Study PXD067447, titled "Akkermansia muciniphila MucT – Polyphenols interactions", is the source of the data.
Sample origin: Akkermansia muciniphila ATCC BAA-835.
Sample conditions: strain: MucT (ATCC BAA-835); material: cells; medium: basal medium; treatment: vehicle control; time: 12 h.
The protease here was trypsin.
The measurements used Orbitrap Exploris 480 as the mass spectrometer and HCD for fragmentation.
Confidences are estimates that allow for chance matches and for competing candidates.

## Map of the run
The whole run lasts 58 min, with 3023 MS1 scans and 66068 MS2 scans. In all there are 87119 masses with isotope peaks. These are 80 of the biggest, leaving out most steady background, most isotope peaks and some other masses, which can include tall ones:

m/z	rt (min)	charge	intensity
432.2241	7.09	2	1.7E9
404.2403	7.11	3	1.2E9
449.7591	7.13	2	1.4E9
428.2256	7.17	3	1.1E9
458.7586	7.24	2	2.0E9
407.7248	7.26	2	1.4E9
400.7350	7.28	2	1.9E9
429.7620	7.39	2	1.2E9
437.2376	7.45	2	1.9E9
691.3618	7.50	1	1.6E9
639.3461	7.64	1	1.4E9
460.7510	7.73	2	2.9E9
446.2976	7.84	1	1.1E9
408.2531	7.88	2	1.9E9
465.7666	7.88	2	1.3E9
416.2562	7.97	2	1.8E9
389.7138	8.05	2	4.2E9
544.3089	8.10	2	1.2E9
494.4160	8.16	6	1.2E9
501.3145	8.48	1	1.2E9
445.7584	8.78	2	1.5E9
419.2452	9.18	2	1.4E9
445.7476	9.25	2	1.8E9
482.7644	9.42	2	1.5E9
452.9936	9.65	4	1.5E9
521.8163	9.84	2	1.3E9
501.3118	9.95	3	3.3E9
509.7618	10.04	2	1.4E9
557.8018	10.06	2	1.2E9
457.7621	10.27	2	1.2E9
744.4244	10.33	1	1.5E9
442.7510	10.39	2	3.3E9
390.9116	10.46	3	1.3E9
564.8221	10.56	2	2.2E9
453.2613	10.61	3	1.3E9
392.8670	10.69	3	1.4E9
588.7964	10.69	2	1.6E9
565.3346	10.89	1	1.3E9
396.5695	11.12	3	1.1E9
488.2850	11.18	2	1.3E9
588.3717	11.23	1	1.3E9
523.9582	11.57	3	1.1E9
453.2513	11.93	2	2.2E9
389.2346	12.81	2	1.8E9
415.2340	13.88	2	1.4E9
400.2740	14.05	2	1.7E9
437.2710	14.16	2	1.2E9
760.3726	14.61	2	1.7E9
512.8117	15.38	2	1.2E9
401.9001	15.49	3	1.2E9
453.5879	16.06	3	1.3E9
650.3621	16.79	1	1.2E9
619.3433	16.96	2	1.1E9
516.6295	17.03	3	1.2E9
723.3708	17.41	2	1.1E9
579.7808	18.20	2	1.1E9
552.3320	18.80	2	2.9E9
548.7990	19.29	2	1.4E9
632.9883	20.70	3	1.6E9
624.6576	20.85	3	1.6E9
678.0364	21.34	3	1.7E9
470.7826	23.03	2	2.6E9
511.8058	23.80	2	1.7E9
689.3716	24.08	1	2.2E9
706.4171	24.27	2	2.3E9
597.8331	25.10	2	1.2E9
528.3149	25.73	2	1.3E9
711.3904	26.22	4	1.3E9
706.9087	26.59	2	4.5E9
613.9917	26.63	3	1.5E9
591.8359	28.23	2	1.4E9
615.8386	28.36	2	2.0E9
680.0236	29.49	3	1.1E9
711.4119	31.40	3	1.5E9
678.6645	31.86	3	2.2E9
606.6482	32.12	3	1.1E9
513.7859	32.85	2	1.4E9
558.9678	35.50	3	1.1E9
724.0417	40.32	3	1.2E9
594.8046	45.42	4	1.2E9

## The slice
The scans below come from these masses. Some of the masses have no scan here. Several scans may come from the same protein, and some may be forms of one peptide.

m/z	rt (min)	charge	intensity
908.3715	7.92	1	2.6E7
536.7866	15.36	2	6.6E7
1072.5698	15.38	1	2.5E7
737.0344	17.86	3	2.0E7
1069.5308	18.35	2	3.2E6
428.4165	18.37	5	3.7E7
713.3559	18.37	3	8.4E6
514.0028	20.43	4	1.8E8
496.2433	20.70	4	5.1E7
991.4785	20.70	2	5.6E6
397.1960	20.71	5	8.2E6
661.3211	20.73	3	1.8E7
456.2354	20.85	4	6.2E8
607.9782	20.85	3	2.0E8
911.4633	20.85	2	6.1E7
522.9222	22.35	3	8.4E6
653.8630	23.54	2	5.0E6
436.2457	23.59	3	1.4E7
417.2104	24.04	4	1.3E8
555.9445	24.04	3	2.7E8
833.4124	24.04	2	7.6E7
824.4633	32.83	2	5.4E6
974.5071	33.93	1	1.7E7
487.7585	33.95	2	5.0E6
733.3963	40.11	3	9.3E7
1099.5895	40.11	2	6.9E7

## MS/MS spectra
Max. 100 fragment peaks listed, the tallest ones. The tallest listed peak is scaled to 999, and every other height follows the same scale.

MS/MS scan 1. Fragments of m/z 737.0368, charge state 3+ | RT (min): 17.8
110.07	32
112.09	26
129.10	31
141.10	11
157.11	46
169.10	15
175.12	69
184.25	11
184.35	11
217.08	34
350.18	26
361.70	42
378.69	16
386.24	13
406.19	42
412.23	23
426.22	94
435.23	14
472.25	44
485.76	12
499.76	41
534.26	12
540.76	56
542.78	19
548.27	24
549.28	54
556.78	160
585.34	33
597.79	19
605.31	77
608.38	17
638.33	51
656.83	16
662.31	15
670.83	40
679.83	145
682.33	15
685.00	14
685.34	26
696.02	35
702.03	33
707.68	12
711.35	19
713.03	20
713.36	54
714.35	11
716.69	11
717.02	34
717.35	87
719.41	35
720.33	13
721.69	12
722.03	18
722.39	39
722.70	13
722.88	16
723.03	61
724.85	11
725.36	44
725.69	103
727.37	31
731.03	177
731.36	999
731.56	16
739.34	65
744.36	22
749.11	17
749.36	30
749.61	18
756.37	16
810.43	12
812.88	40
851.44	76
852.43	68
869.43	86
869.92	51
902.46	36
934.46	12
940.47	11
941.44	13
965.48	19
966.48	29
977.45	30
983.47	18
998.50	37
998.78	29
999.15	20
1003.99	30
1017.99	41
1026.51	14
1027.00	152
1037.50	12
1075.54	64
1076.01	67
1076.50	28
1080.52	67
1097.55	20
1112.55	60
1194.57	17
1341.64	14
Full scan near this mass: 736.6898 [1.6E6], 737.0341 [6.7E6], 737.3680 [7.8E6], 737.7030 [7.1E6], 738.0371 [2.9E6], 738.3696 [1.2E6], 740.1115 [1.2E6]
Possible peptides:
- RVSELHEFNPMLGHRGC[Propionamide]R (0.70)
- something else (0.30)
Source protein: Pyruvate, phosphate dikinase (Amuc_1974, B2UNS1), if the peptide is right
Peak labels: {"110.07": "Imm-H", "112.09": "Imm-R-NH3", "157.11": "y1-H2O", "175.12": "y1", "217.08": "int. SE", "350.18": "y5²⁺", "361.70": "b6²⁺", "378.69": "y6²⁺", "406.19": "y3", "426.22": "b7²⁺", "435.23": "y7²⁺", "472.25": "b4", "499.76": "b8²⁺", "540.76": "y9-NH3²⁺", "548.27": "b9-NH3²⁺", "549.28": "y9²⁺", "556.78": "b9²⁺", "585.34": "b5", "597.79": "y10-NH3²⁺", "605.31": "b10²⁺", "662.31": "b11-NH3²⁺", "670.83": "b11²⁺", "679.83": "y11²⁺", "685.00": "y17³⁺", "685.34": "y17³⁺ 13C", "722.39": "b6", "727.37": "b12²⁺", "731.03": "precursor-H2O³⁺", "731.36": "precursor-NH3³⁺", "739.34": "y6-NH3", "744.36": "y12²⁺", "756.37": "y6", "812.88": "y13²⁺", "851.44": "b7", "852.43": "y7-NH3", "869.43": "y14²⁺", "902.46": "b15²⁺", "977.45": "y16²⁺", "983.47": "y8-NH3", "998.50": "b8", "1017.99": "b17²⁺", "1027.00": "y17²⁺", "1080.52": "y9-NH3", "1097.55": "y9", "1112.55": "b9", "1194.57": "y10-NH3", "1341.64": "y11-NH3"}

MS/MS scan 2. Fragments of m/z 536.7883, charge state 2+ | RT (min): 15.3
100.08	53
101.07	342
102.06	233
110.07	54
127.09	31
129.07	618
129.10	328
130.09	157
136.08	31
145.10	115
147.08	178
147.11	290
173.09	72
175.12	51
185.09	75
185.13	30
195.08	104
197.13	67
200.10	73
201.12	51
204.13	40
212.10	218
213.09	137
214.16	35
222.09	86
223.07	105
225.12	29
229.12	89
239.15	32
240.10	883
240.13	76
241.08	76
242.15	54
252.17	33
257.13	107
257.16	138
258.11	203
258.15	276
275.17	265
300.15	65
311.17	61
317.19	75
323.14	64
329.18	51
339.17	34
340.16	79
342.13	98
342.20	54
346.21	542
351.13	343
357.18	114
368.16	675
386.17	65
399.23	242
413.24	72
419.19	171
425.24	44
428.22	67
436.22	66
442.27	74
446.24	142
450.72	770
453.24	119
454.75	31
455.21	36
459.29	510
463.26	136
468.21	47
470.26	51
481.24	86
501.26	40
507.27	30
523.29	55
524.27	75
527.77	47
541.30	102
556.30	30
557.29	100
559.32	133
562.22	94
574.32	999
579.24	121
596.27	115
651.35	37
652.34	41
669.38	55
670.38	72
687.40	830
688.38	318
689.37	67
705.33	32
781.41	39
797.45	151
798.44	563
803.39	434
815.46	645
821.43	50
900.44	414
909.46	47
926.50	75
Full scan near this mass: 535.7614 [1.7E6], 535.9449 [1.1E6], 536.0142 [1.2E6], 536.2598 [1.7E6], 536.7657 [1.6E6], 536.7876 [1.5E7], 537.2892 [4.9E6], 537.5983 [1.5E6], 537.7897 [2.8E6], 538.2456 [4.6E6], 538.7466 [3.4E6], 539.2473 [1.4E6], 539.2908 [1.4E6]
Possible peptides:
- EQQLDLAQK (0.99)
Source protein: Pyruvate, phosphate dikinase (Amuc_1974, B2UNS1)
Peak labels: {"101.07": "Imm-Q", "102.06": "a1", "129.10": "y1-H2O", "130.09": "y1-NH3", "147.11": "y1", "185.13": "int. LA", "200.10": "int. AQ", "201.12": "int. LD-CO", "214.16": "int. QL-CO", "229.12": "int. LD", "240.10": "b2-H2O", "242.15": "int. QL", "257.13": "int. QQ", "257.16": "y2-H2O", "258.11": "b2", "258.15": "y2-NH3", "275.17": "y2", "300.15": "int. DLA", "329.18": "y3-NH3", "342.20": "int. LDL", "346.21": "y3", "357.18": "int. QLD", "368.16": "b3-H2O", "386.17": "b3", "399.23": "y7-H2O²⁺", "413.24": "int. LDLA", "428.22": "int. DLAQ", "442.27": "y4-NH3", "459.29": "y4", "463.26": "y8-H2O²⁺", "470.26": "int. QLDL", "481.24": "b4-H2O", "556.30": "y5-H2O", "557.29": "y5-NH3", "574.32": "y5", "596.27": "b5-H2O", "670.38": "y6-NH3", "687.40": "y6", "797.45": "y7-H2O", "798.44": "y7-NH3", "815.46": "y7", "926.50": "y8-NH3"}
Apparently also in the isolation window: ATPDELEAAR, charge 2, m/z 536.77; its peaks: b2 173.09, y1 175.12, y4 446.24, y5 559.32, y7 803.39, y8 900.44

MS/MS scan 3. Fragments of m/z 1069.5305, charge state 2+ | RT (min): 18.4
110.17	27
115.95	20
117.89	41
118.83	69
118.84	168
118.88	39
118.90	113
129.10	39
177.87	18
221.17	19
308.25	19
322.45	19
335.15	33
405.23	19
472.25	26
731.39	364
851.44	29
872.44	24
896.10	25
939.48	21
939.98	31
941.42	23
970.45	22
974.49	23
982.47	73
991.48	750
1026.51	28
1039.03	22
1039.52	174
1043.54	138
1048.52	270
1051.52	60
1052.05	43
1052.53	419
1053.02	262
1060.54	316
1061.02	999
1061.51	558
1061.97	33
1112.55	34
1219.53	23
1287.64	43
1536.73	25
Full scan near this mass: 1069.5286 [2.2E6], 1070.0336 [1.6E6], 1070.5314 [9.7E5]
Possible peptides:
- RVSELHEFNPMLGHRGCR (0.90)
Source protein: Pyruvate, phosphate dikinase (Amuc_1974, B2UNS1)
Peak labels: {"335.15": "y3", "472.25": "b4", "851.44": "b7", "982.47": "b17²⁺", "991.48": "y17²⁺", "1026.51": "y9", "1061.02": "precursor-NH3²⁺", "1112.55": "b9"}

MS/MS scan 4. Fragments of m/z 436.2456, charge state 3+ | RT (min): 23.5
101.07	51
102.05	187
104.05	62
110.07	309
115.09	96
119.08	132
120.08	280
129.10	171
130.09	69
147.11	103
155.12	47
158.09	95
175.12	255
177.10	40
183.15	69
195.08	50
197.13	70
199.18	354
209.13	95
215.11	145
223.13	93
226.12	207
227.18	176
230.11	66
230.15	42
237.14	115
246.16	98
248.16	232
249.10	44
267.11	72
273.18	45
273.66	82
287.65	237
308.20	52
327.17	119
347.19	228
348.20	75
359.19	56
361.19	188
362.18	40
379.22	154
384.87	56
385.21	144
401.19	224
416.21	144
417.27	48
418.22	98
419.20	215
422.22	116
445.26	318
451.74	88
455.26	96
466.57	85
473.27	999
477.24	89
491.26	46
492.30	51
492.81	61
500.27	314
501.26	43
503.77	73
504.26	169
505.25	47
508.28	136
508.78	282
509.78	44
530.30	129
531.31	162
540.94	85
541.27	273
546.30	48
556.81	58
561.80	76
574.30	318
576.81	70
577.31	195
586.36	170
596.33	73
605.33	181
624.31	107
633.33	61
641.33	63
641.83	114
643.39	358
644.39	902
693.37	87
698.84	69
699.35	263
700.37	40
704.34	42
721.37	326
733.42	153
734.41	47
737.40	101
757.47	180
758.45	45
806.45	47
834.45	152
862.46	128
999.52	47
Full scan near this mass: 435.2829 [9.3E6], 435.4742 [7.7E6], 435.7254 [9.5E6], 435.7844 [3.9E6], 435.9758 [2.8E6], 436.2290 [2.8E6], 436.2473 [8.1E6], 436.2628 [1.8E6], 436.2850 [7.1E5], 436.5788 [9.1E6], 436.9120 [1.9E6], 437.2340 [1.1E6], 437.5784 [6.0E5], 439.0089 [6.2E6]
Possible peptides:
- PPLHEFLPQTK (0.99)
Source protein: Pyruvate, phosphate dikinase (Amuc_1974, B2UNS1)
Peak labels: {"101.07": "Imm-Q", "102.05": "Imm-E", "110.07": "Imm-H", "120.08": "Imm-F", "129.10": "y1-H2O", "130.09": "y1-NH3", "147.11": "y1", "177.10": "b2-H2O", "223.13": "b4²⁺", "230.15": "y2-H2O", "237.14": "y4²⁺", "248.16": "y2", "287.65": "b5²⁺", "308.20": "b3", "327.17": "int. PQT", "348.20": "int. PLH", "359.19": "y3-NH3", "361.19": "b6²⁺", "445.26": "b4", "455.26": "y4-H2O", "473.27": "y4", "477.24": "int. PLHE", "491.26": "y8-H2O²⁺", "500.27": "y8²⁺", "546.30": "a5", "556.81": "y9²⁺", "574.30": "b5", "586.36": "y5", "596.33": "y10-H2O²⁺", "605.33": "y10²⁺", "624.31": "int. PLHEF", "693.37": "a6", "721.37": "b6", "733.42": "y6", "737.40": "int. PLHEFL", "806.45": "a7", "834.45": "b7", "862.46": "y7", "999.52": "y8"}

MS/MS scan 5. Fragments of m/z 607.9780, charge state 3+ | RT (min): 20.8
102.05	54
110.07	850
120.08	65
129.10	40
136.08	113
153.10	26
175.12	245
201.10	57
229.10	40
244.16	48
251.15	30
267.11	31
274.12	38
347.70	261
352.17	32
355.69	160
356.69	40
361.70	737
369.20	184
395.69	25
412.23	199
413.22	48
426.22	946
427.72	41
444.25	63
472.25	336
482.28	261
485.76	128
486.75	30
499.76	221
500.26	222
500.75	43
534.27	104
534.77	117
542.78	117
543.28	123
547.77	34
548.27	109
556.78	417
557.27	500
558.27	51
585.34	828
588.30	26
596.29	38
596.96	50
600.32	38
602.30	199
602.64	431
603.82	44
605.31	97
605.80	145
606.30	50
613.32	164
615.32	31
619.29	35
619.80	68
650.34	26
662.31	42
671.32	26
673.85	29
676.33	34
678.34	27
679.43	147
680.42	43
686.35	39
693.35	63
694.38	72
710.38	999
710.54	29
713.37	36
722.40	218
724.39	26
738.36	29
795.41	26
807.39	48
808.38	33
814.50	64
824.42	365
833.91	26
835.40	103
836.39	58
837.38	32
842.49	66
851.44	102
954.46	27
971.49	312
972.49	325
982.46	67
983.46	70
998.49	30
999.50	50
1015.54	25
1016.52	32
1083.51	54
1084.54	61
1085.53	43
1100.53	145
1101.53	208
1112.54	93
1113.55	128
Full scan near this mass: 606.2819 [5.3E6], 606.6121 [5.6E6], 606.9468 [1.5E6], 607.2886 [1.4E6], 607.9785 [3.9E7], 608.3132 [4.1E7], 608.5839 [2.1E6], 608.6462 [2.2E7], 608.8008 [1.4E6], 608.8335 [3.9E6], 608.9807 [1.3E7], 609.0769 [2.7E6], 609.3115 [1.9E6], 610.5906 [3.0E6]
Relative to scan 3, this peptide measures about 316.13 Da lighter. Recurring here: scan 3's b4 and b7. Shifted by that mass: scan 3's y9 to 710.38 (y6 here).
Possible peptides:
- RVSELHEFNPMLGHR (0.99)
Source protein: Pyruvate, phosphate dikinase (Amuc_1974, B2UNS1)
Peak labels: {"102.05": "Imm-E", "110.07": "Imm-H", "120.08": "b2-NH3²⁺", "175.12": "y1", "201.10": "int. PM-CO", "229.10": "int. PM", "251.15": "int. LH", "267.11": "int. HE", "355.69": "y6²⁺", "361.70": "b6²⁺", "369.20": "y3", "426.22": "b7²⁺", "444.25": "a4", "472.25": "b4", "482.28": "y4", "499.76": "b8²⁺", "500.26": "b8²⁺ 13C", "547.77": "b9-H2O²⁺", "548.27": "b9-NH3²⁺", "556.78": "b9²⁺", "585.34": "b5", "602.30": "precursor-NH3³⁺", "605.31": "b10²⁺", "605.80": "b10²⁺ 13C", "613.32": "y5", "619.29": "y10²⁺", "662.31": "b11-NH3²⁺", "693.35": "y6-NH3", "710.38": "y6", "722.40": "b6", "807.39": "y7-NH3", "824.42": "y7", "851.44": "b7", "954.46": "y8-NH3", "971.49": "y8", "972.49": "y8 13C", "1083.51": "y9-NH3", "1100.53": "y9"}

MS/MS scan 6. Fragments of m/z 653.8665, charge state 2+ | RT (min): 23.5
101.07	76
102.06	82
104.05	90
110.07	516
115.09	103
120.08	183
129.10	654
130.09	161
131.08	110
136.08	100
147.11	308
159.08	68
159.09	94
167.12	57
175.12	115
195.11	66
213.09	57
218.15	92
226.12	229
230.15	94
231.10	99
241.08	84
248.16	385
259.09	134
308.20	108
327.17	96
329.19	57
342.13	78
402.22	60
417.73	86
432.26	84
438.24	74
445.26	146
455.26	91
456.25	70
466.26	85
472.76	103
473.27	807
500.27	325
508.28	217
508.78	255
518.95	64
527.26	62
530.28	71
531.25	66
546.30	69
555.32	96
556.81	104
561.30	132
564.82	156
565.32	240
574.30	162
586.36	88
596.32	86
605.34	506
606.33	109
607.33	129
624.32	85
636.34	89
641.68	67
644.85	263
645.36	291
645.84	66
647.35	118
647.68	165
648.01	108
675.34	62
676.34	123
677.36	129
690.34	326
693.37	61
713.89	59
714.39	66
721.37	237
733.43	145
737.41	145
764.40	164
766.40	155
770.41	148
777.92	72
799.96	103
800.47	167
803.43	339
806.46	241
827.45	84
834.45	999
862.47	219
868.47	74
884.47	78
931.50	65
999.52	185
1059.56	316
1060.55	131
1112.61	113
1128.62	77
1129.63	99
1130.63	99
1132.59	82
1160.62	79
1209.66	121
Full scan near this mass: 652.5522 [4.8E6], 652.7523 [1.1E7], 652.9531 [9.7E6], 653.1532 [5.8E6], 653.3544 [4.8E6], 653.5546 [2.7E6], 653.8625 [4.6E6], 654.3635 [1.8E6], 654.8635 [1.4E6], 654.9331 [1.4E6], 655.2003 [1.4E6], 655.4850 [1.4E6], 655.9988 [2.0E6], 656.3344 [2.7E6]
The same neutral mass as scan 4, in a different charge state and at about the same time. Shared peaks include scan 4's y4, y5, y6, y7, y8, y8²⁺, y9²⁺ and y10²⁺.
Possible peptides:
- PPLHEFLPQTK (0.99)
Source protein: Pyruvate, phosphate dikinase (Amuc_1974, B2UNS1)
Peak labels: {"101.07": "Imm-Q", "102.06": "Imm-E", "110.07": "Imm-H", "120.08": "Imm-F", "129.10": "y1-H2O", "130.09": "y1-NH3", "147.11": "y1", "167.12": "a2", "195.11": "b2", "226.12": "int. PQ", "230.15": "y2-H2O", "248.16": "y2", "308.20": "b3", "327.17": "int. PQT", "417.73": "b7²⁺", "445.26": "b4", "455.26": "y4-H2O", "456.25": "y4-NH3", "466.26": "b8²⁺", "473.27": "y4", "500.27": "y8²⁺", "527.26": "int. LHEF", "530.28": "b9²⁺", "546.30": "a5", "556.81": "y9²⁺", "574.30": "b5", "586.36": "y5", "596.32": "y10-H2O²⁺", "605.34": "y10²⁺", "624.32": "int. PLHEF", "644.85": "precursor-H2O²⁺", "645.36": "precursor-NH3²⁺", "693.37": "a6", "721.37": "b6", "733.43": "y6", "806.46": "a7", "834.45": "b7", "862.47": "y7", "931.50": "b8", "999.52": "y8", "1059.56": "b9", "1112.61": "y9", "1160.62": "b10", "1209.66": "y10"}

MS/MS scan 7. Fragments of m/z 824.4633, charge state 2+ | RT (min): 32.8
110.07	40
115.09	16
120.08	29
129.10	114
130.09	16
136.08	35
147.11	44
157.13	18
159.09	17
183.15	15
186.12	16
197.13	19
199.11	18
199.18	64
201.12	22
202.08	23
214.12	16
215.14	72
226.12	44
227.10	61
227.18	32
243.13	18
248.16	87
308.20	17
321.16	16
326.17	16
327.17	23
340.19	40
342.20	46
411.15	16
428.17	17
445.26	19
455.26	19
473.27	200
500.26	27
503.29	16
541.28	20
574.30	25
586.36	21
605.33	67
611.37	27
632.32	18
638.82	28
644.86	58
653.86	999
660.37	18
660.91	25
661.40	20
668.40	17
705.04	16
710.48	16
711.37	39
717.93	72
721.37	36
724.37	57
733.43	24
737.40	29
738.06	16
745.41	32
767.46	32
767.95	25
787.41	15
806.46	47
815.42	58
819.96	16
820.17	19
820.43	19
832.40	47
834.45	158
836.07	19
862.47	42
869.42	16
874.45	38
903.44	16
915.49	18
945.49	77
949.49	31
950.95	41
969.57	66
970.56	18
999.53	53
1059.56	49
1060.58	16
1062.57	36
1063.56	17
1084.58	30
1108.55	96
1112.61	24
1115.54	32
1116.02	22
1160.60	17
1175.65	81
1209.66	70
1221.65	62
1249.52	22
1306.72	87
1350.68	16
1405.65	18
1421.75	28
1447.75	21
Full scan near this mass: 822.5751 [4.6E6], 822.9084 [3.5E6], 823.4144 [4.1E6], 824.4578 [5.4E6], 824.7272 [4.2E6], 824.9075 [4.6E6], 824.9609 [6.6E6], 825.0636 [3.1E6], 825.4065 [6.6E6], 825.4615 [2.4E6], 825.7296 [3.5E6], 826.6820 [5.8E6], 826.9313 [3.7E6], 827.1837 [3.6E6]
Against scan 6, this peptide measures about 341.19 Da heavier. Shared peaks include scan 6's y5, y6, y7, y8, y8²⁺, y9, y10 and y10²⁺. Shifted by that mass: that scan's b5 to 915.49 (b8 here), b6 to 1062.57 (b9 here), b7 to 1175.65 (b10 here).
Possible peptides:
- LLDPPLHEFLPQTK (0.99)
Source protein: Pyruvate, phosphate dikinase (Amuc_1974, B2UNS1)
Peak labels: {"110.07": "Imm-H", "120.08": "Imm-F", "129.10": "y1-H2O", "130.09": "y1-NH3", "147.11": "y1", "199.18": "a2", "226.12": "int. PQ", "227.18": "b2", "248.16": "y2", "308.20": "int. PPL", "326.17": "int. LDP", "327.17": "int. PQT", "342.20": "b3", "445.26": "int. PPLH", "455.26": "y4-H2O", "473.27": "y4", "500.26": "y8²⁺", "574.30": "int. PPLHE", "586.36": "y5", "605.33": "y10²⁺", "644.86": "y11-H2O²⁺", "653.86": "y11²⁺", "711.37": "y12²⁺", "721.37": "int. PPLHEF", "733.43": "y6", "737.40": "int. PLHEFL", "862.47": "y7", "915.49": "b8", "999.53": "y8", "1062.57": "b9", "1112.61": "y9", "1175.65": "b10", "1209.66": "y10", "1306.72": "y11", "1421.75": "y12"}

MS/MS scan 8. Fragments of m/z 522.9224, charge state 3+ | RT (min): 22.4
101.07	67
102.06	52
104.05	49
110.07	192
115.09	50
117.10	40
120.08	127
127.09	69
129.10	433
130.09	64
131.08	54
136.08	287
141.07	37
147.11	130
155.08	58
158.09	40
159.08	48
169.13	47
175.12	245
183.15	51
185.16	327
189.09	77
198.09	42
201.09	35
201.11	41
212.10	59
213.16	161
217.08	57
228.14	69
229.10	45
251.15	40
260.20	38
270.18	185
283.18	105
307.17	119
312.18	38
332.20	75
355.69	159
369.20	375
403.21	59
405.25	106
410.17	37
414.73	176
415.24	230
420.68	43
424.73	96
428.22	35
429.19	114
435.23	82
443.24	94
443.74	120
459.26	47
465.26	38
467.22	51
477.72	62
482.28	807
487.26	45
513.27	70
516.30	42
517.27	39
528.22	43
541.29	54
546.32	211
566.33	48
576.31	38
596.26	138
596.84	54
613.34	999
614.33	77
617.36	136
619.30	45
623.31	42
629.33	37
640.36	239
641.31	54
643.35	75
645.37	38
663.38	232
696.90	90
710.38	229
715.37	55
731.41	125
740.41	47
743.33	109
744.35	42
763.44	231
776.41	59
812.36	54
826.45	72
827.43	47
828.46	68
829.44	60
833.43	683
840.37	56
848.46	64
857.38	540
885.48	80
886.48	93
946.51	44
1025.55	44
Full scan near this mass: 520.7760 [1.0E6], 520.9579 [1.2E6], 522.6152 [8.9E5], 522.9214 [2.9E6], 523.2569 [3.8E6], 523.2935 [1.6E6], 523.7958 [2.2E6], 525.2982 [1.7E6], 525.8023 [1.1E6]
Against scan 5, the neutral mass is about 255.17 Da lighter. Shared peaks include that scan's y1, y3, y4, y6, y6²⁺ and y10²⁺. Moved by the same mass, divided by the ion's charge: that scan's b4 to 217.08 (b2 here), b6 to 467.22 (b4 here), b7 to 596.26 (b5 here), b9²⁺ to 429.19 (b7²⁺ here), b10²⁺ to 477.72 (b8²⁺ here).
Possible peptides:
- SELHEFNPMLGHR (0.99)
Source protein: Pyruvate, phosphate dikinase (Amuc_1974, B2UNS1)
Peak labels: {"102.06": "Imm-E", "104.05": "Imm-M", "110.07": "Imm-H", "120.08": "Imm-F", "158.09": "y1-NH3", "175.12": "y1", "189.09": "a2", "217.08": "b2", "312.18": "y2", "355.69": "y6²⁺", "369.20": "y3", "420.68": "b7-NH3²⁺", "429.19": "b7²⁺", "465.26": "y4-NH3", "467.22": "b4", "477.72": "b8²⁺", "482.28": "y4", "528.22": "int. HEFN", "596.26": "b5", "619.30": "y10²⁺", "710.38": "y6", "743.33": "b6", "857.38": "b7"}

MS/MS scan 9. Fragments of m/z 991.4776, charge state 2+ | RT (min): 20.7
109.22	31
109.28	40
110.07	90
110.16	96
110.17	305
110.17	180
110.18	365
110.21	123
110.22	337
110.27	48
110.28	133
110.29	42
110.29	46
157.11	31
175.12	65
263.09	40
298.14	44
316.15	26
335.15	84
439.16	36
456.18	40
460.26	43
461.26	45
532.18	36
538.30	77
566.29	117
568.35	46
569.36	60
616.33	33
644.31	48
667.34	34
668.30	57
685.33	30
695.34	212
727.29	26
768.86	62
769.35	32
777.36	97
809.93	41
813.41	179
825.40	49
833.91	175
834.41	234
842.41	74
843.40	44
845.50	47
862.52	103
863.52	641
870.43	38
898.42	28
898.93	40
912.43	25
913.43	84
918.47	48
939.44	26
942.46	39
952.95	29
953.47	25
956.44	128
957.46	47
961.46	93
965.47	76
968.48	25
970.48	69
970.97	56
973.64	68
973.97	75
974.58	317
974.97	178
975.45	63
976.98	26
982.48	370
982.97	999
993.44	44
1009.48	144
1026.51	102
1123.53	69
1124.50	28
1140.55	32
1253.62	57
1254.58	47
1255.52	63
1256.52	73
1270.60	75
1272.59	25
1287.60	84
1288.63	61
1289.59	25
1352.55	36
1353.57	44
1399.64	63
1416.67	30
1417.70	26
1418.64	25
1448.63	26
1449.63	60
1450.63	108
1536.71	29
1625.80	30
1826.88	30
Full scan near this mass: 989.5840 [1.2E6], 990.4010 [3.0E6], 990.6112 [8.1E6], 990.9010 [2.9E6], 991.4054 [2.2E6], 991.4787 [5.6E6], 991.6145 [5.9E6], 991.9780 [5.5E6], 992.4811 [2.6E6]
Relative to scan 3, the neutral mass is about 156.11 Da lighter. The peaks in common include that scan's y3 and y9. Moved by the same mass: that scan's b4 to 316.15 (b3 here), b7 to 695.34 (b6 here), b9 to 956.44 (b8 here).
Possible peptides:
- VSELHEFNPMLGHRGCR (0.99)
Source protein: Pyruvate, phosphate dikinase (Amuc_1974, B2UNS1)
Peak labels: {"110.07": "Imm-H", "157.11": "y1-H2O", "175.12": "y1", "298.14": "b3-H2O", "316.15": "b3", "335.15": "y3", "538.30": "a5", "566.29": "b5", "644.31": "y11²⁺", "667.34": "a6", "668.30": "y6-NH3", "685.33": "y6", "695.34": "b6", "768.86": "y13-NH3²⁺", "777.36": "y13²⁺", "825.40": "y14-NH3²⁺", "833.91": "y14²⁺", "834.41": "y14²⁺ 13C", "842.41": "b7", "898.42": "y15²⁺", "912.43": "y8-NH3", "939.44": "b8-NH3", "956.44": "b8", "982.48": "precursor-H2O²⁺", "982.97": "precursor-NH3²⁺", "1009.48": "y9-NH3", "1026.51": "y9", "1123.53": "y10-NH3", "1140.55": "y10", "1270.60": "y11-NH3", "1287.60": "y11", "1399.64": "y12-NH3", "1416.67": "y12", "1536.71": "y13-NH3"}

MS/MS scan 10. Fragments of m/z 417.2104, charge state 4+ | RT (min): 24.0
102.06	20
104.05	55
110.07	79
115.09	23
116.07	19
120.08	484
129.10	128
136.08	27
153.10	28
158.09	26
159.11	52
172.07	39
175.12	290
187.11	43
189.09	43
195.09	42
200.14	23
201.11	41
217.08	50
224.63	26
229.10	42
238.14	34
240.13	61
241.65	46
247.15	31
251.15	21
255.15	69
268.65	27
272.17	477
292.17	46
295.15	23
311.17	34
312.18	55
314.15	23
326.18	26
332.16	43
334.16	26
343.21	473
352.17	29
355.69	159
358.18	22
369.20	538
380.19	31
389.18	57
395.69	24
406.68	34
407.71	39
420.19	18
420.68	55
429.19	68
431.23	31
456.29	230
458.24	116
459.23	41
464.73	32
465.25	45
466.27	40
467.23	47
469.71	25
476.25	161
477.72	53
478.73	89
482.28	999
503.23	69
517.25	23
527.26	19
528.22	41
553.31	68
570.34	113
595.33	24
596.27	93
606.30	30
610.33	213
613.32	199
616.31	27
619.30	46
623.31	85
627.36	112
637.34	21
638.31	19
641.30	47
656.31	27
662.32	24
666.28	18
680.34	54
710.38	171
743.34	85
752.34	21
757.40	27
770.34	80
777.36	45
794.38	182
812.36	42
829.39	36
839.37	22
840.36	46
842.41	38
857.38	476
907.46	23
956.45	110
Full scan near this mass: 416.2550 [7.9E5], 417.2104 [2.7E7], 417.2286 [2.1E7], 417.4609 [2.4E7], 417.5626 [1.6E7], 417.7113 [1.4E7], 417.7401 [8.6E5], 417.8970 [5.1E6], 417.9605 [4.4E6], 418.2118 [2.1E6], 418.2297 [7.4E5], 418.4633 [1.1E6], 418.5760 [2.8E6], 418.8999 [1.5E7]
Against scan 8, this peptide measures about 99.07 Da heavier. Recurring here: that scan's y1, y2, y3, y4, y6, y6²⁺ and y10²⁺. Shifted by that mass, divided by the ion's charge: that scan's b6 to 842.41 (b7 here), b7 to 956.45 (b8 here), b7²⁺ to 478.73 (b8²⁺ here).
Possible peptides:
- VSELHEFNPMLGHR (0.99)
Source protein: Pyruvate, phosphate dikinase (Amuc_1974, B2UNS1)
Peak labels: {"102.06": "Imm-E", "104.05": "Imm-M", "110.07": "Imm-H", "120.08": "Imm-F", "158.09": "y1-NH3", "159.11": "a2", "175.12": "y1", "187.11": "b2", "189.09": "int. SE-CO", "195.09": "int. GH", "201.11": "int. PM-CO", "217.08": "int. SE", "229.10": "int. PM", "241.65": "y4²⁺", "251.15": "int. LH", "295.15": "y2-NH3", "312.18": "y2", "352.17": "y3-NH3", "355.69": "y6²⁺", "369.20": "y3", "380.19": "int. ELH", "465.25": "y4-NH3", "467.23": "int. SELH", "478.73": "b8²⁺", "482.28": "y4", "527.26": "int. LHEF", "528.22": "int. HEFN", "613.32": "y5", "619.30": "y10²⁺", "710.38": "y6", "842.41": "b7", "956.45": "b8"}
Apparently also in the isolation window: KYPSFGNLAPR, charge 3, m/z 417.23; its peaks: y2 272.17, b2 292.17, y3 343.21, y4 456.29, b4 476.25, y5 570.34, y6 627.36, b6 680.34, b7 794.38

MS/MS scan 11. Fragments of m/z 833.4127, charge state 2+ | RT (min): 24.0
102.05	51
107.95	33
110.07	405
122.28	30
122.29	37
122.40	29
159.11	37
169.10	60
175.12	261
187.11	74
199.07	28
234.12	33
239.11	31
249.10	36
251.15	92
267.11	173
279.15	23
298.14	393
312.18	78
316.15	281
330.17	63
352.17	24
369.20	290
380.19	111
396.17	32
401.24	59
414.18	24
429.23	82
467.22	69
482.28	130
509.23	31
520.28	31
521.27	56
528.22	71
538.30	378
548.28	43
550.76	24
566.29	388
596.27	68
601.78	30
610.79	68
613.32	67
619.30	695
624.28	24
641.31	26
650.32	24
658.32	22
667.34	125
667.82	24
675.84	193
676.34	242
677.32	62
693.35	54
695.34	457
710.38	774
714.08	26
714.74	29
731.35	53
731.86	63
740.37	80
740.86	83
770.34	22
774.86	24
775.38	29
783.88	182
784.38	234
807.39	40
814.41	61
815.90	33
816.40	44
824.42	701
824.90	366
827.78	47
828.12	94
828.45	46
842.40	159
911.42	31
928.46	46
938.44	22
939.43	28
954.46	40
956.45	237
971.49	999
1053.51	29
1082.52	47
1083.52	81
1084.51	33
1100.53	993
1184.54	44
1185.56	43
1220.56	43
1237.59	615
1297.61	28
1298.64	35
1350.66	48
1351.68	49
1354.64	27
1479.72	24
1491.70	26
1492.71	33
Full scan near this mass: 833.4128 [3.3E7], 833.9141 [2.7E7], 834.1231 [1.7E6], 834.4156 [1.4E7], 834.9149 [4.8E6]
Same neutral mass as scan 10, at another charge and at about the same time. Recurring here: that scan's b8, y1, y2, y3, y4, y5, y6 and y10²⁺.
Possible peptides:
- VSELHEFNPMLGHR (0.99)
Source protein: Pyruvate, phosphate dikinase (Amuc_1974, B2UNS1)
Peak labels: {"102.05": "Imm-E", "110.07": "Imm-H", "159.11": "a2", "169.10": "b2-H2O", "175.12": "y1", "187.11": "b2", "239.11": "int. HE-CO", "249.10": "int. HE-H2O", "251.15": "int. LH", "267.11": "int. HE", "298.14": "b3-H2O", "312.18": "y2", "316.15": "b3", "330.17": "int. SEL", "352.17": "y3-NH3", "369.20": "y3", "380.19": "int. ELH", "396.17": "int. HEF-H2O", "401.24": "a4", "414.18": "int. HEF", "429.23": "b4", "467.22": "int. SELH", "482.28": "y4", "509.23": "int. ELHE", "528.22": "int. HEFN", "538.30": "a5", "548.28": "b5-H2O", "550.76": "y9²⁺", "566.29": "b5", "610.79": "y10-NH3²⁺", "613.32": "y5", "619.30": "y10²⁺", "667.34": "a6", "675.84": "y11²⁺", "676.34": "y11²⁺ 13C", "677.32": "b6-H2O", "693.35": "y6-NH3", "695.34": "b6", "710.38": "y6", "731.35": "y12-H2O²⁺", "731.86": "y12-NH3²⁺", "740.37": "y12²⁺", "740.86": "y12²⁺ 13C", "783.88": "y13²⁺", "784.38": "y13²⁺ 13C", "807.39": "y7-NH3", "814.41": "a7", "824.42": "y7", "824.90": "precursor-NH3²⁺", "842.40": "b7", "928.46": "a8", "938.44": "b8-H2O", "939.43": "b8-NH3", "954.46": "y8-NH3", "956.45": "b8", "971.49": "y8", "1053.51": "b9", "1082.52": "y9-H2O", "1100.53": "y9", "1184.54": "b10", "1220.56": "y10-NH3", "1237.59": "y10", "1297.61": "b11", "1350.66": "y11", "1354.64": "b12", "1479.72": "y12", "1491.70": "b13", "1492.71": "b13 13C"}

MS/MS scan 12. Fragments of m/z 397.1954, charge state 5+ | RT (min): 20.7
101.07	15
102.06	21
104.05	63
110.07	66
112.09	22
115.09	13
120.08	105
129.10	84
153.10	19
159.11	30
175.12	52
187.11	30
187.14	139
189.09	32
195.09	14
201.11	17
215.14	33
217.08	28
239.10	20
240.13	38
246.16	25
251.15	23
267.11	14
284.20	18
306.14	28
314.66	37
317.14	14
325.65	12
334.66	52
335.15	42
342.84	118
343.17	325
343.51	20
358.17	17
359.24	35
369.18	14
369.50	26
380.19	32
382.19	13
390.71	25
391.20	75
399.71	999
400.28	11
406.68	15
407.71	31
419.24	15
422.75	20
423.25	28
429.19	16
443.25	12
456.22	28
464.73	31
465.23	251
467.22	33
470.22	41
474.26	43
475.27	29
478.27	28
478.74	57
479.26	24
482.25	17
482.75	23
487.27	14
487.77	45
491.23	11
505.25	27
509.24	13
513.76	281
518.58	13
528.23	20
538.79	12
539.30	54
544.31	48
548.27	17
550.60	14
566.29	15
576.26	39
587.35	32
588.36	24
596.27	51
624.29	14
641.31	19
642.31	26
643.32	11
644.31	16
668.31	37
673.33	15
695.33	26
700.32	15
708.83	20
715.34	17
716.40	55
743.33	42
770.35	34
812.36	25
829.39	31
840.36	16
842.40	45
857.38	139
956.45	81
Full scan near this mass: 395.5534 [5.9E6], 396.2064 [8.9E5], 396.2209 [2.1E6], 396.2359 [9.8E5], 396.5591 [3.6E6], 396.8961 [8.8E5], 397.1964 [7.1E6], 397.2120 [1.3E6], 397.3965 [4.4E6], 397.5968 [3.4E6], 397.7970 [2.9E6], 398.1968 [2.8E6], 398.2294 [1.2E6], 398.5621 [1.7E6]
The same neutral mass as scan 9, at another charge and at about the same time. Recurring here: that scan's b5, b6, b7, b8, y1, y3 and y11²⁺.
Possible peptides:
- VSELHEFNPMLGHRGCR (0.99)
Source protein: Pyruvate, phosphate dikinase (Amuc_1974, B2UNS1)
Peak labels: {"102.06": "Imm-E", "104.05": "Imm-M", "110.07": "Imm-H", "112.09": "Imm-R-NH3", "120.08": "Imm-F", "159.11": "a2", "175.12": "y1", "187.11": "b2", "189.09": "int. SE-CO", "195.09": "int. GH", "217.08": "int. SE", "251.15": "int. LH", "267.11": "int. HE", "306.14": "y5-NH3²⁺", "314.66": "y5²⁺", "334.66": "y6-NH3²⁺", "335.15": "y3", "342.84": "y9³⁺", "343.17": "y6²⁺", "380.19": "int. ELH", "391.20": "y7-NH3²⁺", "399.71": "y7²⁺", "465.23": "y8²⁺", "467.22": "int. SELH", "470.22": "b8-NH3²⁺", "505.25": "y9-NH3²⁺", "509.24": "int. ELHE", "513.76": "y9²⁺", "518.58": "y13³⁺", "566.29": "b5", "644.31": "y11²⁺", "668.31": "y6-NH3", "695.33": "b6", "700.32": "y12-NH3²⁺", "708.83": "y12²⁺", "842.40": "b7", "956.45": "b8"}

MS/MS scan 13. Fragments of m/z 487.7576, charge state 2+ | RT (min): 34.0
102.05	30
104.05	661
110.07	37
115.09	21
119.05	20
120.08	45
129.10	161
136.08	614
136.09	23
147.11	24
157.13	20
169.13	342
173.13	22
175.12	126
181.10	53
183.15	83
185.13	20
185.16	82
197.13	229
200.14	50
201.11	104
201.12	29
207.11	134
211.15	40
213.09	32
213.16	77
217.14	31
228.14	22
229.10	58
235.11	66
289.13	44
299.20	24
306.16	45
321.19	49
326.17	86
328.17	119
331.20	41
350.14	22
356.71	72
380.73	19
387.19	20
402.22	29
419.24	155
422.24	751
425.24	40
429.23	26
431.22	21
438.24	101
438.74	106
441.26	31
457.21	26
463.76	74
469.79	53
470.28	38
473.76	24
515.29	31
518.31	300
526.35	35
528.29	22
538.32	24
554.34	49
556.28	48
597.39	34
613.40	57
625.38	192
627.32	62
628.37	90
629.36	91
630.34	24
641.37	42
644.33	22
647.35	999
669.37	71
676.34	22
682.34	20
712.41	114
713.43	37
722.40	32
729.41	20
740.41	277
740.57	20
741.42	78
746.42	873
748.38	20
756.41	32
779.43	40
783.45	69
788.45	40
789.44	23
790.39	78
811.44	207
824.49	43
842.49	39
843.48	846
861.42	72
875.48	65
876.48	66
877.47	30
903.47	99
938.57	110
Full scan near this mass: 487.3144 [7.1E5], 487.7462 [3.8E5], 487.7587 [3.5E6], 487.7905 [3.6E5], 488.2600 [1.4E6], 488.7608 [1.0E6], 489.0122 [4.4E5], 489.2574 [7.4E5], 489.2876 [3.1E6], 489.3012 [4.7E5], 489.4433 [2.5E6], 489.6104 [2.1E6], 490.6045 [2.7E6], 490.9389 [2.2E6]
Possible peptides:
- MPVEVIMR (0.90)
Source protein: Pyruvate, phosphate dikinase (Amuc_1974, B2UNS1)
Peak labels: {"102.05": "Imm-E", "104.05": "Imm-M", "169.13": "int. PV-CO", "175.12": "y1", "185.16": "int. VI-CO", "197.13": "int. PV", "201.11": "a2", "213.16": "int. VI", "229.10": "b2", "289.13": "y2-NH3", "306.16": "y2", "326.17": "int. PVE", "328.17": "b3", "402.22": "y3-NH3", "419.24": "y3", "422.24": "y7²⁺", "425.24": "int. PVEV", "457.21": "b4", "518.31": "y4", "538.32": "int. PVEVI", "556.28": "b5", "641.37": "a6", "647.35": "y5", "669.37": "b6", "746.42": "y6", "843.48": "y7"}

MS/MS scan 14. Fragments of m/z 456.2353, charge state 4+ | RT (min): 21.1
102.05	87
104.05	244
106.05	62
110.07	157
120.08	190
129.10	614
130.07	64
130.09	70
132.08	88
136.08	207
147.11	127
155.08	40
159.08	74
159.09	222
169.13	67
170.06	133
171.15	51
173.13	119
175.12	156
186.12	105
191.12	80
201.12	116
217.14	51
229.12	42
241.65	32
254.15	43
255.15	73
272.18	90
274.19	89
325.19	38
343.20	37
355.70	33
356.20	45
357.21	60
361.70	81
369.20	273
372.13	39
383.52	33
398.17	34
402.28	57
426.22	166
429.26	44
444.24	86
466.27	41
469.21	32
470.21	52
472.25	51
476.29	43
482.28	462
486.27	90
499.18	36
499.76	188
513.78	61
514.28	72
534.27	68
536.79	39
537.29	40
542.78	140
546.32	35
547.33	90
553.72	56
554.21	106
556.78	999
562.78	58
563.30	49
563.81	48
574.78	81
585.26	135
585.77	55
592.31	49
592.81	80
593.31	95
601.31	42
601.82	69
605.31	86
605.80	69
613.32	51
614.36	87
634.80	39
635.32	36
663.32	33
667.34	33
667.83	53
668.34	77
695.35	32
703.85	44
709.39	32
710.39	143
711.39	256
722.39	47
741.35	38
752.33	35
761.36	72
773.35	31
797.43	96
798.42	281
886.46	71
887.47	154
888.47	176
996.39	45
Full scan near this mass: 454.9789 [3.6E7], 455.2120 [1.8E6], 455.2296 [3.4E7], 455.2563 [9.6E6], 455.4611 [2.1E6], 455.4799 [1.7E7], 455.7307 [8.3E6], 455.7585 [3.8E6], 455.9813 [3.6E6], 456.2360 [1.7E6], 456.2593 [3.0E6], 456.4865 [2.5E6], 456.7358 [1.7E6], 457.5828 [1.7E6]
The same neutral mass as scan 5, in a different charge state and at about the same time. The peaks in common include scan 5's b8²⁺, b9²⁺, b10²⁺, y1, y3, y4, y5 and y6²⁺.
Possible peptides:
- RVSELHEFNPMLGHR (0.99)
Source protein: Pyruvate, phosphate dikinase (Amuc_1974, B2UNS1)
Peak labels: {"102.05": "Imm-E", "104.05": "Imm-M", "110.07": "Imm-H", "120.08": "b2-NH3²⁺", "175.12": "y1", "241.65": "y4²⁺", "355.70": "y6²⁺", "361.70": "b6²⁺", "369.20": "y3", "426.22": "b7²⁺", "472.25": "b4", "482.28": "y4", "499.76": "b8²⁺", "556.78": "b9²⁺", "605.31": "b10²⁺", "613.32": "y5", "722.39": "b6"}

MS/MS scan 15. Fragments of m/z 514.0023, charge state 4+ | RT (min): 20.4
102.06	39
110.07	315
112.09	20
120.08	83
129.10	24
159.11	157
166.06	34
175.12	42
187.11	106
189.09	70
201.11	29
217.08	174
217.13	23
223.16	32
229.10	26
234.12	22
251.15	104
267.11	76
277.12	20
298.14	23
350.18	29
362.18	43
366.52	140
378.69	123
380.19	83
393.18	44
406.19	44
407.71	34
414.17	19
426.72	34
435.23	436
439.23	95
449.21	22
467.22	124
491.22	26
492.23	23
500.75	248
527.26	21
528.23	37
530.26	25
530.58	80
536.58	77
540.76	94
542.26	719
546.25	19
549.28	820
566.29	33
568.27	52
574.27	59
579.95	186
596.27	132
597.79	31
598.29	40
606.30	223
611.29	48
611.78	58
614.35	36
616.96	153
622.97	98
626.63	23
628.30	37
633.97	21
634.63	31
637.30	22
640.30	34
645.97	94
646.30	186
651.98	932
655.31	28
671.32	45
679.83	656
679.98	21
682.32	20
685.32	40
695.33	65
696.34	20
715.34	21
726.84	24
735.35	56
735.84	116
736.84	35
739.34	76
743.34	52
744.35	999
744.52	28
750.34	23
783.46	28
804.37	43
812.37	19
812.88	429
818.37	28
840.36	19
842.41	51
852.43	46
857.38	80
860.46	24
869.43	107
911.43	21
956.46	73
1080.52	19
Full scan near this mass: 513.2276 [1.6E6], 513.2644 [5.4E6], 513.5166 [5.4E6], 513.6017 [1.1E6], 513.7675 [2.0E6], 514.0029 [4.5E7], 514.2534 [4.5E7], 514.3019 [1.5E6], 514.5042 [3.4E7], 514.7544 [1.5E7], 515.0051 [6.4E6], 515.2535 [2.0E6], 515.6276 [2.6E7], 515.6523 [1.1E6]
Relative to scan 9, the neutral mass is about 71.04 Da heavier. The peaks in common include that scan's b5, b6, b7, b8 and y1. Shifted by that mass, divided by the ion's charge: scan 9's y3 to 406.19, y11²⁺ to 679.83, y13²⁺ to 812.88, y14²⁺ to 869.43.
Possible peptides:
- VSELHEFNPMLGHRGC[Propionamide]R (0.75)
- something else (0.25)
Source protein: Pyruvate, phosphate dikinase (Amuc_1974, B2UNS1), if the peptide is right
Peak labels: {"102.06": "Imm-E", "110.07": "Imm-H", "112.09": "Imm-R-NH3", "120.08": "Imm-F", "159.11": "a2", "175.12": "y1", "187.11": "b2", "189.09": "int. SE-CO", "201.11": "int. PM-CO", "217.08": "int. SE", "223.16": "int. LH-CO", "229.10": "int. PM", "251.15": "int. LH", "267.11": "int. HE", "277.12": "int. EF", "298.14": "b3-H2O", "350.18": "y5²⁺", "362.18": "int. ELH-H2O", "366.52": "y9³⁺", "378.69": "y6²⁺", "380.19": "int. ELH", "406.19": "y3", "426.72": "y7-NH3²⁺", "435.23": "y7²⁺", "467.22": "int. SELH", "492.23": "y8-NH3²⁺", "500.75": "y8²⁺", "527.26": "int. LHEF", "540.76": "y9-NH3²⁺", "542.26": "y13³⁺", "549.28": "y9²⁺", "566.29": "b5", "579.95": "y14³⁺", "597.79": "y10-NH3²⁺", "598.29": "y10-NH3²⁺ 13C", "606.30": "y10²⁺", "622.97": "y15³⁺", "651.98": "y16³⁺", "671.32": "y11-NH3²⁺", "679.83": "y11²⁺", "682.32": "y5-NH3", "695.33": "b6", "735.35": "y12-H2O²⁺", "735.84": "y12-NH3²⁺", "739.34": "y6-NH3", "744.35": "y12²⁺", "804.37": "y13-NH3²⁺", "812.88": "y13²⁺", "842.41": "b7", "852.43": "y7-NH3", "869.43": "y14²⁺", "956.46": "b8", "1080.52": "y9-NH3"}

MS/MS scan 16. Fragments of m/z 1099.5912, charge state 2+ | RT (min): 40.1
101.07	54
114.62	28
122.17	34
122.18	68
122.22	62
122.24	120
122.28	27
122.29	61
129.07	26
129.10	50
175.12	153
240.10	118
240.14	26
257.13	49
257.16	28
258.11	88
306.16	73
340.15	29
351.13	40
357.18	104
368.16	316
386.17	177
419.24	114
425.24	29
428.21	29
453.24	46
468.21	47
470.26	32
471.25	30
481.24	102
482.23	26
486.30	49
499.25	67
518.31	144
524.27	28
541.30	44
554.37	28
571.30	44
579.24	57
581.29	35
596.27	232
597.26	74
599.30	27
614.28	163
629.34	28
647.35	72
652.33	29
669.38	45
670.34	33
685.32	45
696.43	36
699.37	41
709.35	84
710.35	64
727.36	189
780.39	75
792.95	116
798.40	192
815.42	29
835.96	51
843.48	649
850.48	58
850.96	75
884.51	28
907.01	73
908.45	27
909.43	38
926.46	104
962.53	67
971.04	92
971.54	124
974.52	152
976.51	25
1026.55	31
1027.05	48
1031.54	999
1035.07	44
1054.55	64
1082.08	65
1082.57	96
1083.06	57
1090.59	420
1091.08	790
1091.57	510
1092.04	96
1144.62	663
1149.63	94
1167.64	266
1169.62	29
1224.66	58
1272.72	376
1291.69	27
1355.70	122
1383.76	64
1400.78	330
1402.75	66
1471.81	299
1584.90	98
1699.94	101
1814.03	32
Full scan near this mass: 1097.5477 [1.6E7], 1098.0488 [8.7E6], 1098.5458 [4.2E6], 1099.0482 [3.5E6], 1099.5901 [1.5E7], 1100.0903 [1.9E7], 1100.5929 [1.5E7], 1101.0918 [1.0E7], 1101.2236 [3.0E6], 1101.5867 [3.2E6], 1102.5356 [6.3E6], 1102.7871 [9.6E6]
Against scan 2, the neutral mass is about 1125.61 Da heavier. The peaks in common include that scan's b2 and b3. Moved by the same mass: that scan's y1 to 1272.72 (y11 here), y2 to 1400.78 (y12 here), y3 to 1471.81 (y13 here), y4 to 1584.90 (y14 here).
Possible peptides:
- EQQLDLAQKIGMPVEVIMR (0.99)
Source protein: Pyruvate, phosphate dikinase (Amuc_1974, B2UNS1)
Peak labels: {"101.07": "Imm-Q", "175.12": "y1", "240.10": "b2-H2O", "257.13": "int. QQ", "257.16": "int. QK", "258.11": "b2", "306.16": "y2", "357.18": "int. QLD", "368.16": "b3-H2O", "386.17": "b3", "419.24": "y3", "425.24": "int. PVEV", "428.21": "int. DLAQ", "470.26": "int. QLDL", "471.25": "a4", "481.24": "b4-H2O", "499.25": "b4", "518.31": "y4", "596.27": "b5-H2O", "614.28": "b5", "629.34": "y5-H2O", "647.35": "y5", "699.37": "a6", "709.35": "b6-H2O", "727.36": "b6", "780.39": "b7-H2O", "792.95": "y14²⁺", "798.40": "b7", "843.48": "y7", "907.01": "y16²⁺", "908.45": "b8-H2O", "909.43": "b8-NH3", "926.46": "b8", "962.53": "y17-NH3²⁺", "971.04": "y17²⁺", "971.54": "y17²⁺ 13C", "974.52": "y8", "1026.55": "y18-NH3²⁺", "1027.05": "y18-NH3²⁺ 13C", "1031.54": "y9", "1035.07": "y18²⁺", "1054.55": "b9", "1091.08": "precursor-NH3²⁺", "1144.62": "y10", "1149.63": "b10-H2O", "1167.64": "b10", "1224.66": "b11", "1272.72": "y11", "1355.70": "b12", "1383.76": "y12-NH3", "1400.78": "y12", "1471.81": "y13", "1584.90": "y14"}

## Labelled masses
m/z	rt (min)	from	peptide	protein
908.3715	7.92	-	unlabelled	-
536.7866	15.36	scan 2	EQQLDLAQK	Pyruvate, phosphate dikinase (B2UNS1)
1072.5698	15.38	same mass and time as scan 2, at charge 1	EQQLDLAQK	Pyruvate, phosphate dikinase (B2UNS1)
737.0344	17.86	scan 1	RVSELHEFNPMLGHRGC[Propionamide]R (uncertain)	Pyruvate, phosphate dikinase (B2UNS1), if the peptide is right
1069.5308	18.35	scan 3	RVSELHEFNPMLGHRGCR	Pyruvate, phosphate dikinase (B2UNS1)
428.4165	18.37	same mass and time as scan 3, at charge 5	RVSELHEFNPMLGHRGCR	Pyruvate, phosphate dikinase (B2UNS1)
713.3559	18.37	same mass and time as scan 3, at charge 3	RVSELHEFNPMLGHRGCR	Pyruvate, phosphate dikinase (B2UNS1)
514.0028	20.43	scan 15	VSELHEFNPMLGHRGC[Propionamide]R (uncertain)	Pyruvate, phosphate dikinase (B2UNS1), if the peptide is right
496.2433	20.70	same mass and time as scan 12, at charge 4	VSELHEFNPMLGHRGCR	Pyruvate, phosphate dikinase (B2UNS1)
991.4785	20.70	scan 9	VSELHEFNPMLGHRGCR	Pyruvate, phosphate dikinase (B2UNS1)
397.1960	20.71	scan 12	VSELHEFNPMLGHRGCR	Pyruvate, phosphate dikinase (B2UNS1)
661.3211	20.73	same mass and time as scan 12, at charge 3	VSELHEFNPMLGHRGCR	Pyruvate, phosphate dikinase (B2UNS1)
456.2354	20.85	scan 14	RVSELHEFNPMLGHR	Pyruvate, phosphate dikinase (B2UNS1)
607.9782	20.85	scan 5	RVSELHEFNPMLGHR	Pyruvate, phosphate dikinase (B2UNS1)
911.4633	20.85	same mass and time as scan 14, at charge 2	RVSELHEFNPMLGHR	Pyruvate, phosphate dikinase (B2UNS1)
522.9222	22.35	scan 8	SELHEFNPMLGHR	Pyruvate, phosphate dikinase (B2UNS1)
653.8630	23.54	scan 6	PPLHEFLPQTK	Pyruvate, phosphate dikinase (B2UNS1)
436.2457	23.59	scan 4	PPLHEFLPQTK	Pyruvate, phosphate dikinase (B2UNS1)
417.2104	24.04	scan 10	VSELHEFNPMLGHR	Pyruvate, phosphate dikinase (B2UNS1)
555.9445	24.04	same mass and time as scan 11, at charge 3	VSELHEFNPMLGHR	Pyruvate, phosphate dikinase (B2UNS1)
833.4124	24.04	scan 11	VSELHEFNPMLGHR	Pyruvate, phosphate dikinase (B2UNS1)
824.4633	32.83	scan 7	LLDPPLHEFLPQTK	Pyruvate, phosphate dikinase (B2UNS1)
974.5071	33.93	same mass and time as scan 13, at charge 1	MPVEVIMR	Pyruvate, phosphate dikinase (B2UNS1)
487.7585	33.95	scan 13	MPVEVIMR	Pyruvate, phosphate dikinase (B2UNS1)
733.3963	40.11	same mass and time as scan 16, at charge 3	EQQLDLAQKIGMPVEVIMR	Pyruvate, phosphate dikinase (B2UNS1)
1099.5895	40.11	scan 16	EQQLDLAQKIGMPVEVIMR	Pyruvate, phosphate dikinase (B2UNS1)

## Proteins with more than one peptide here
- Scans 2, 3, 4, 5, 6, 7, 8, 9, 10, 11, 12, 13, 14 and 16: 10 peptides of Pyruvate, phosphate dikinase (Amuc_1974, B2UNS1). These scans cover residues 658-708 of its 914 residues. Scans 1 and 15 may belong here too.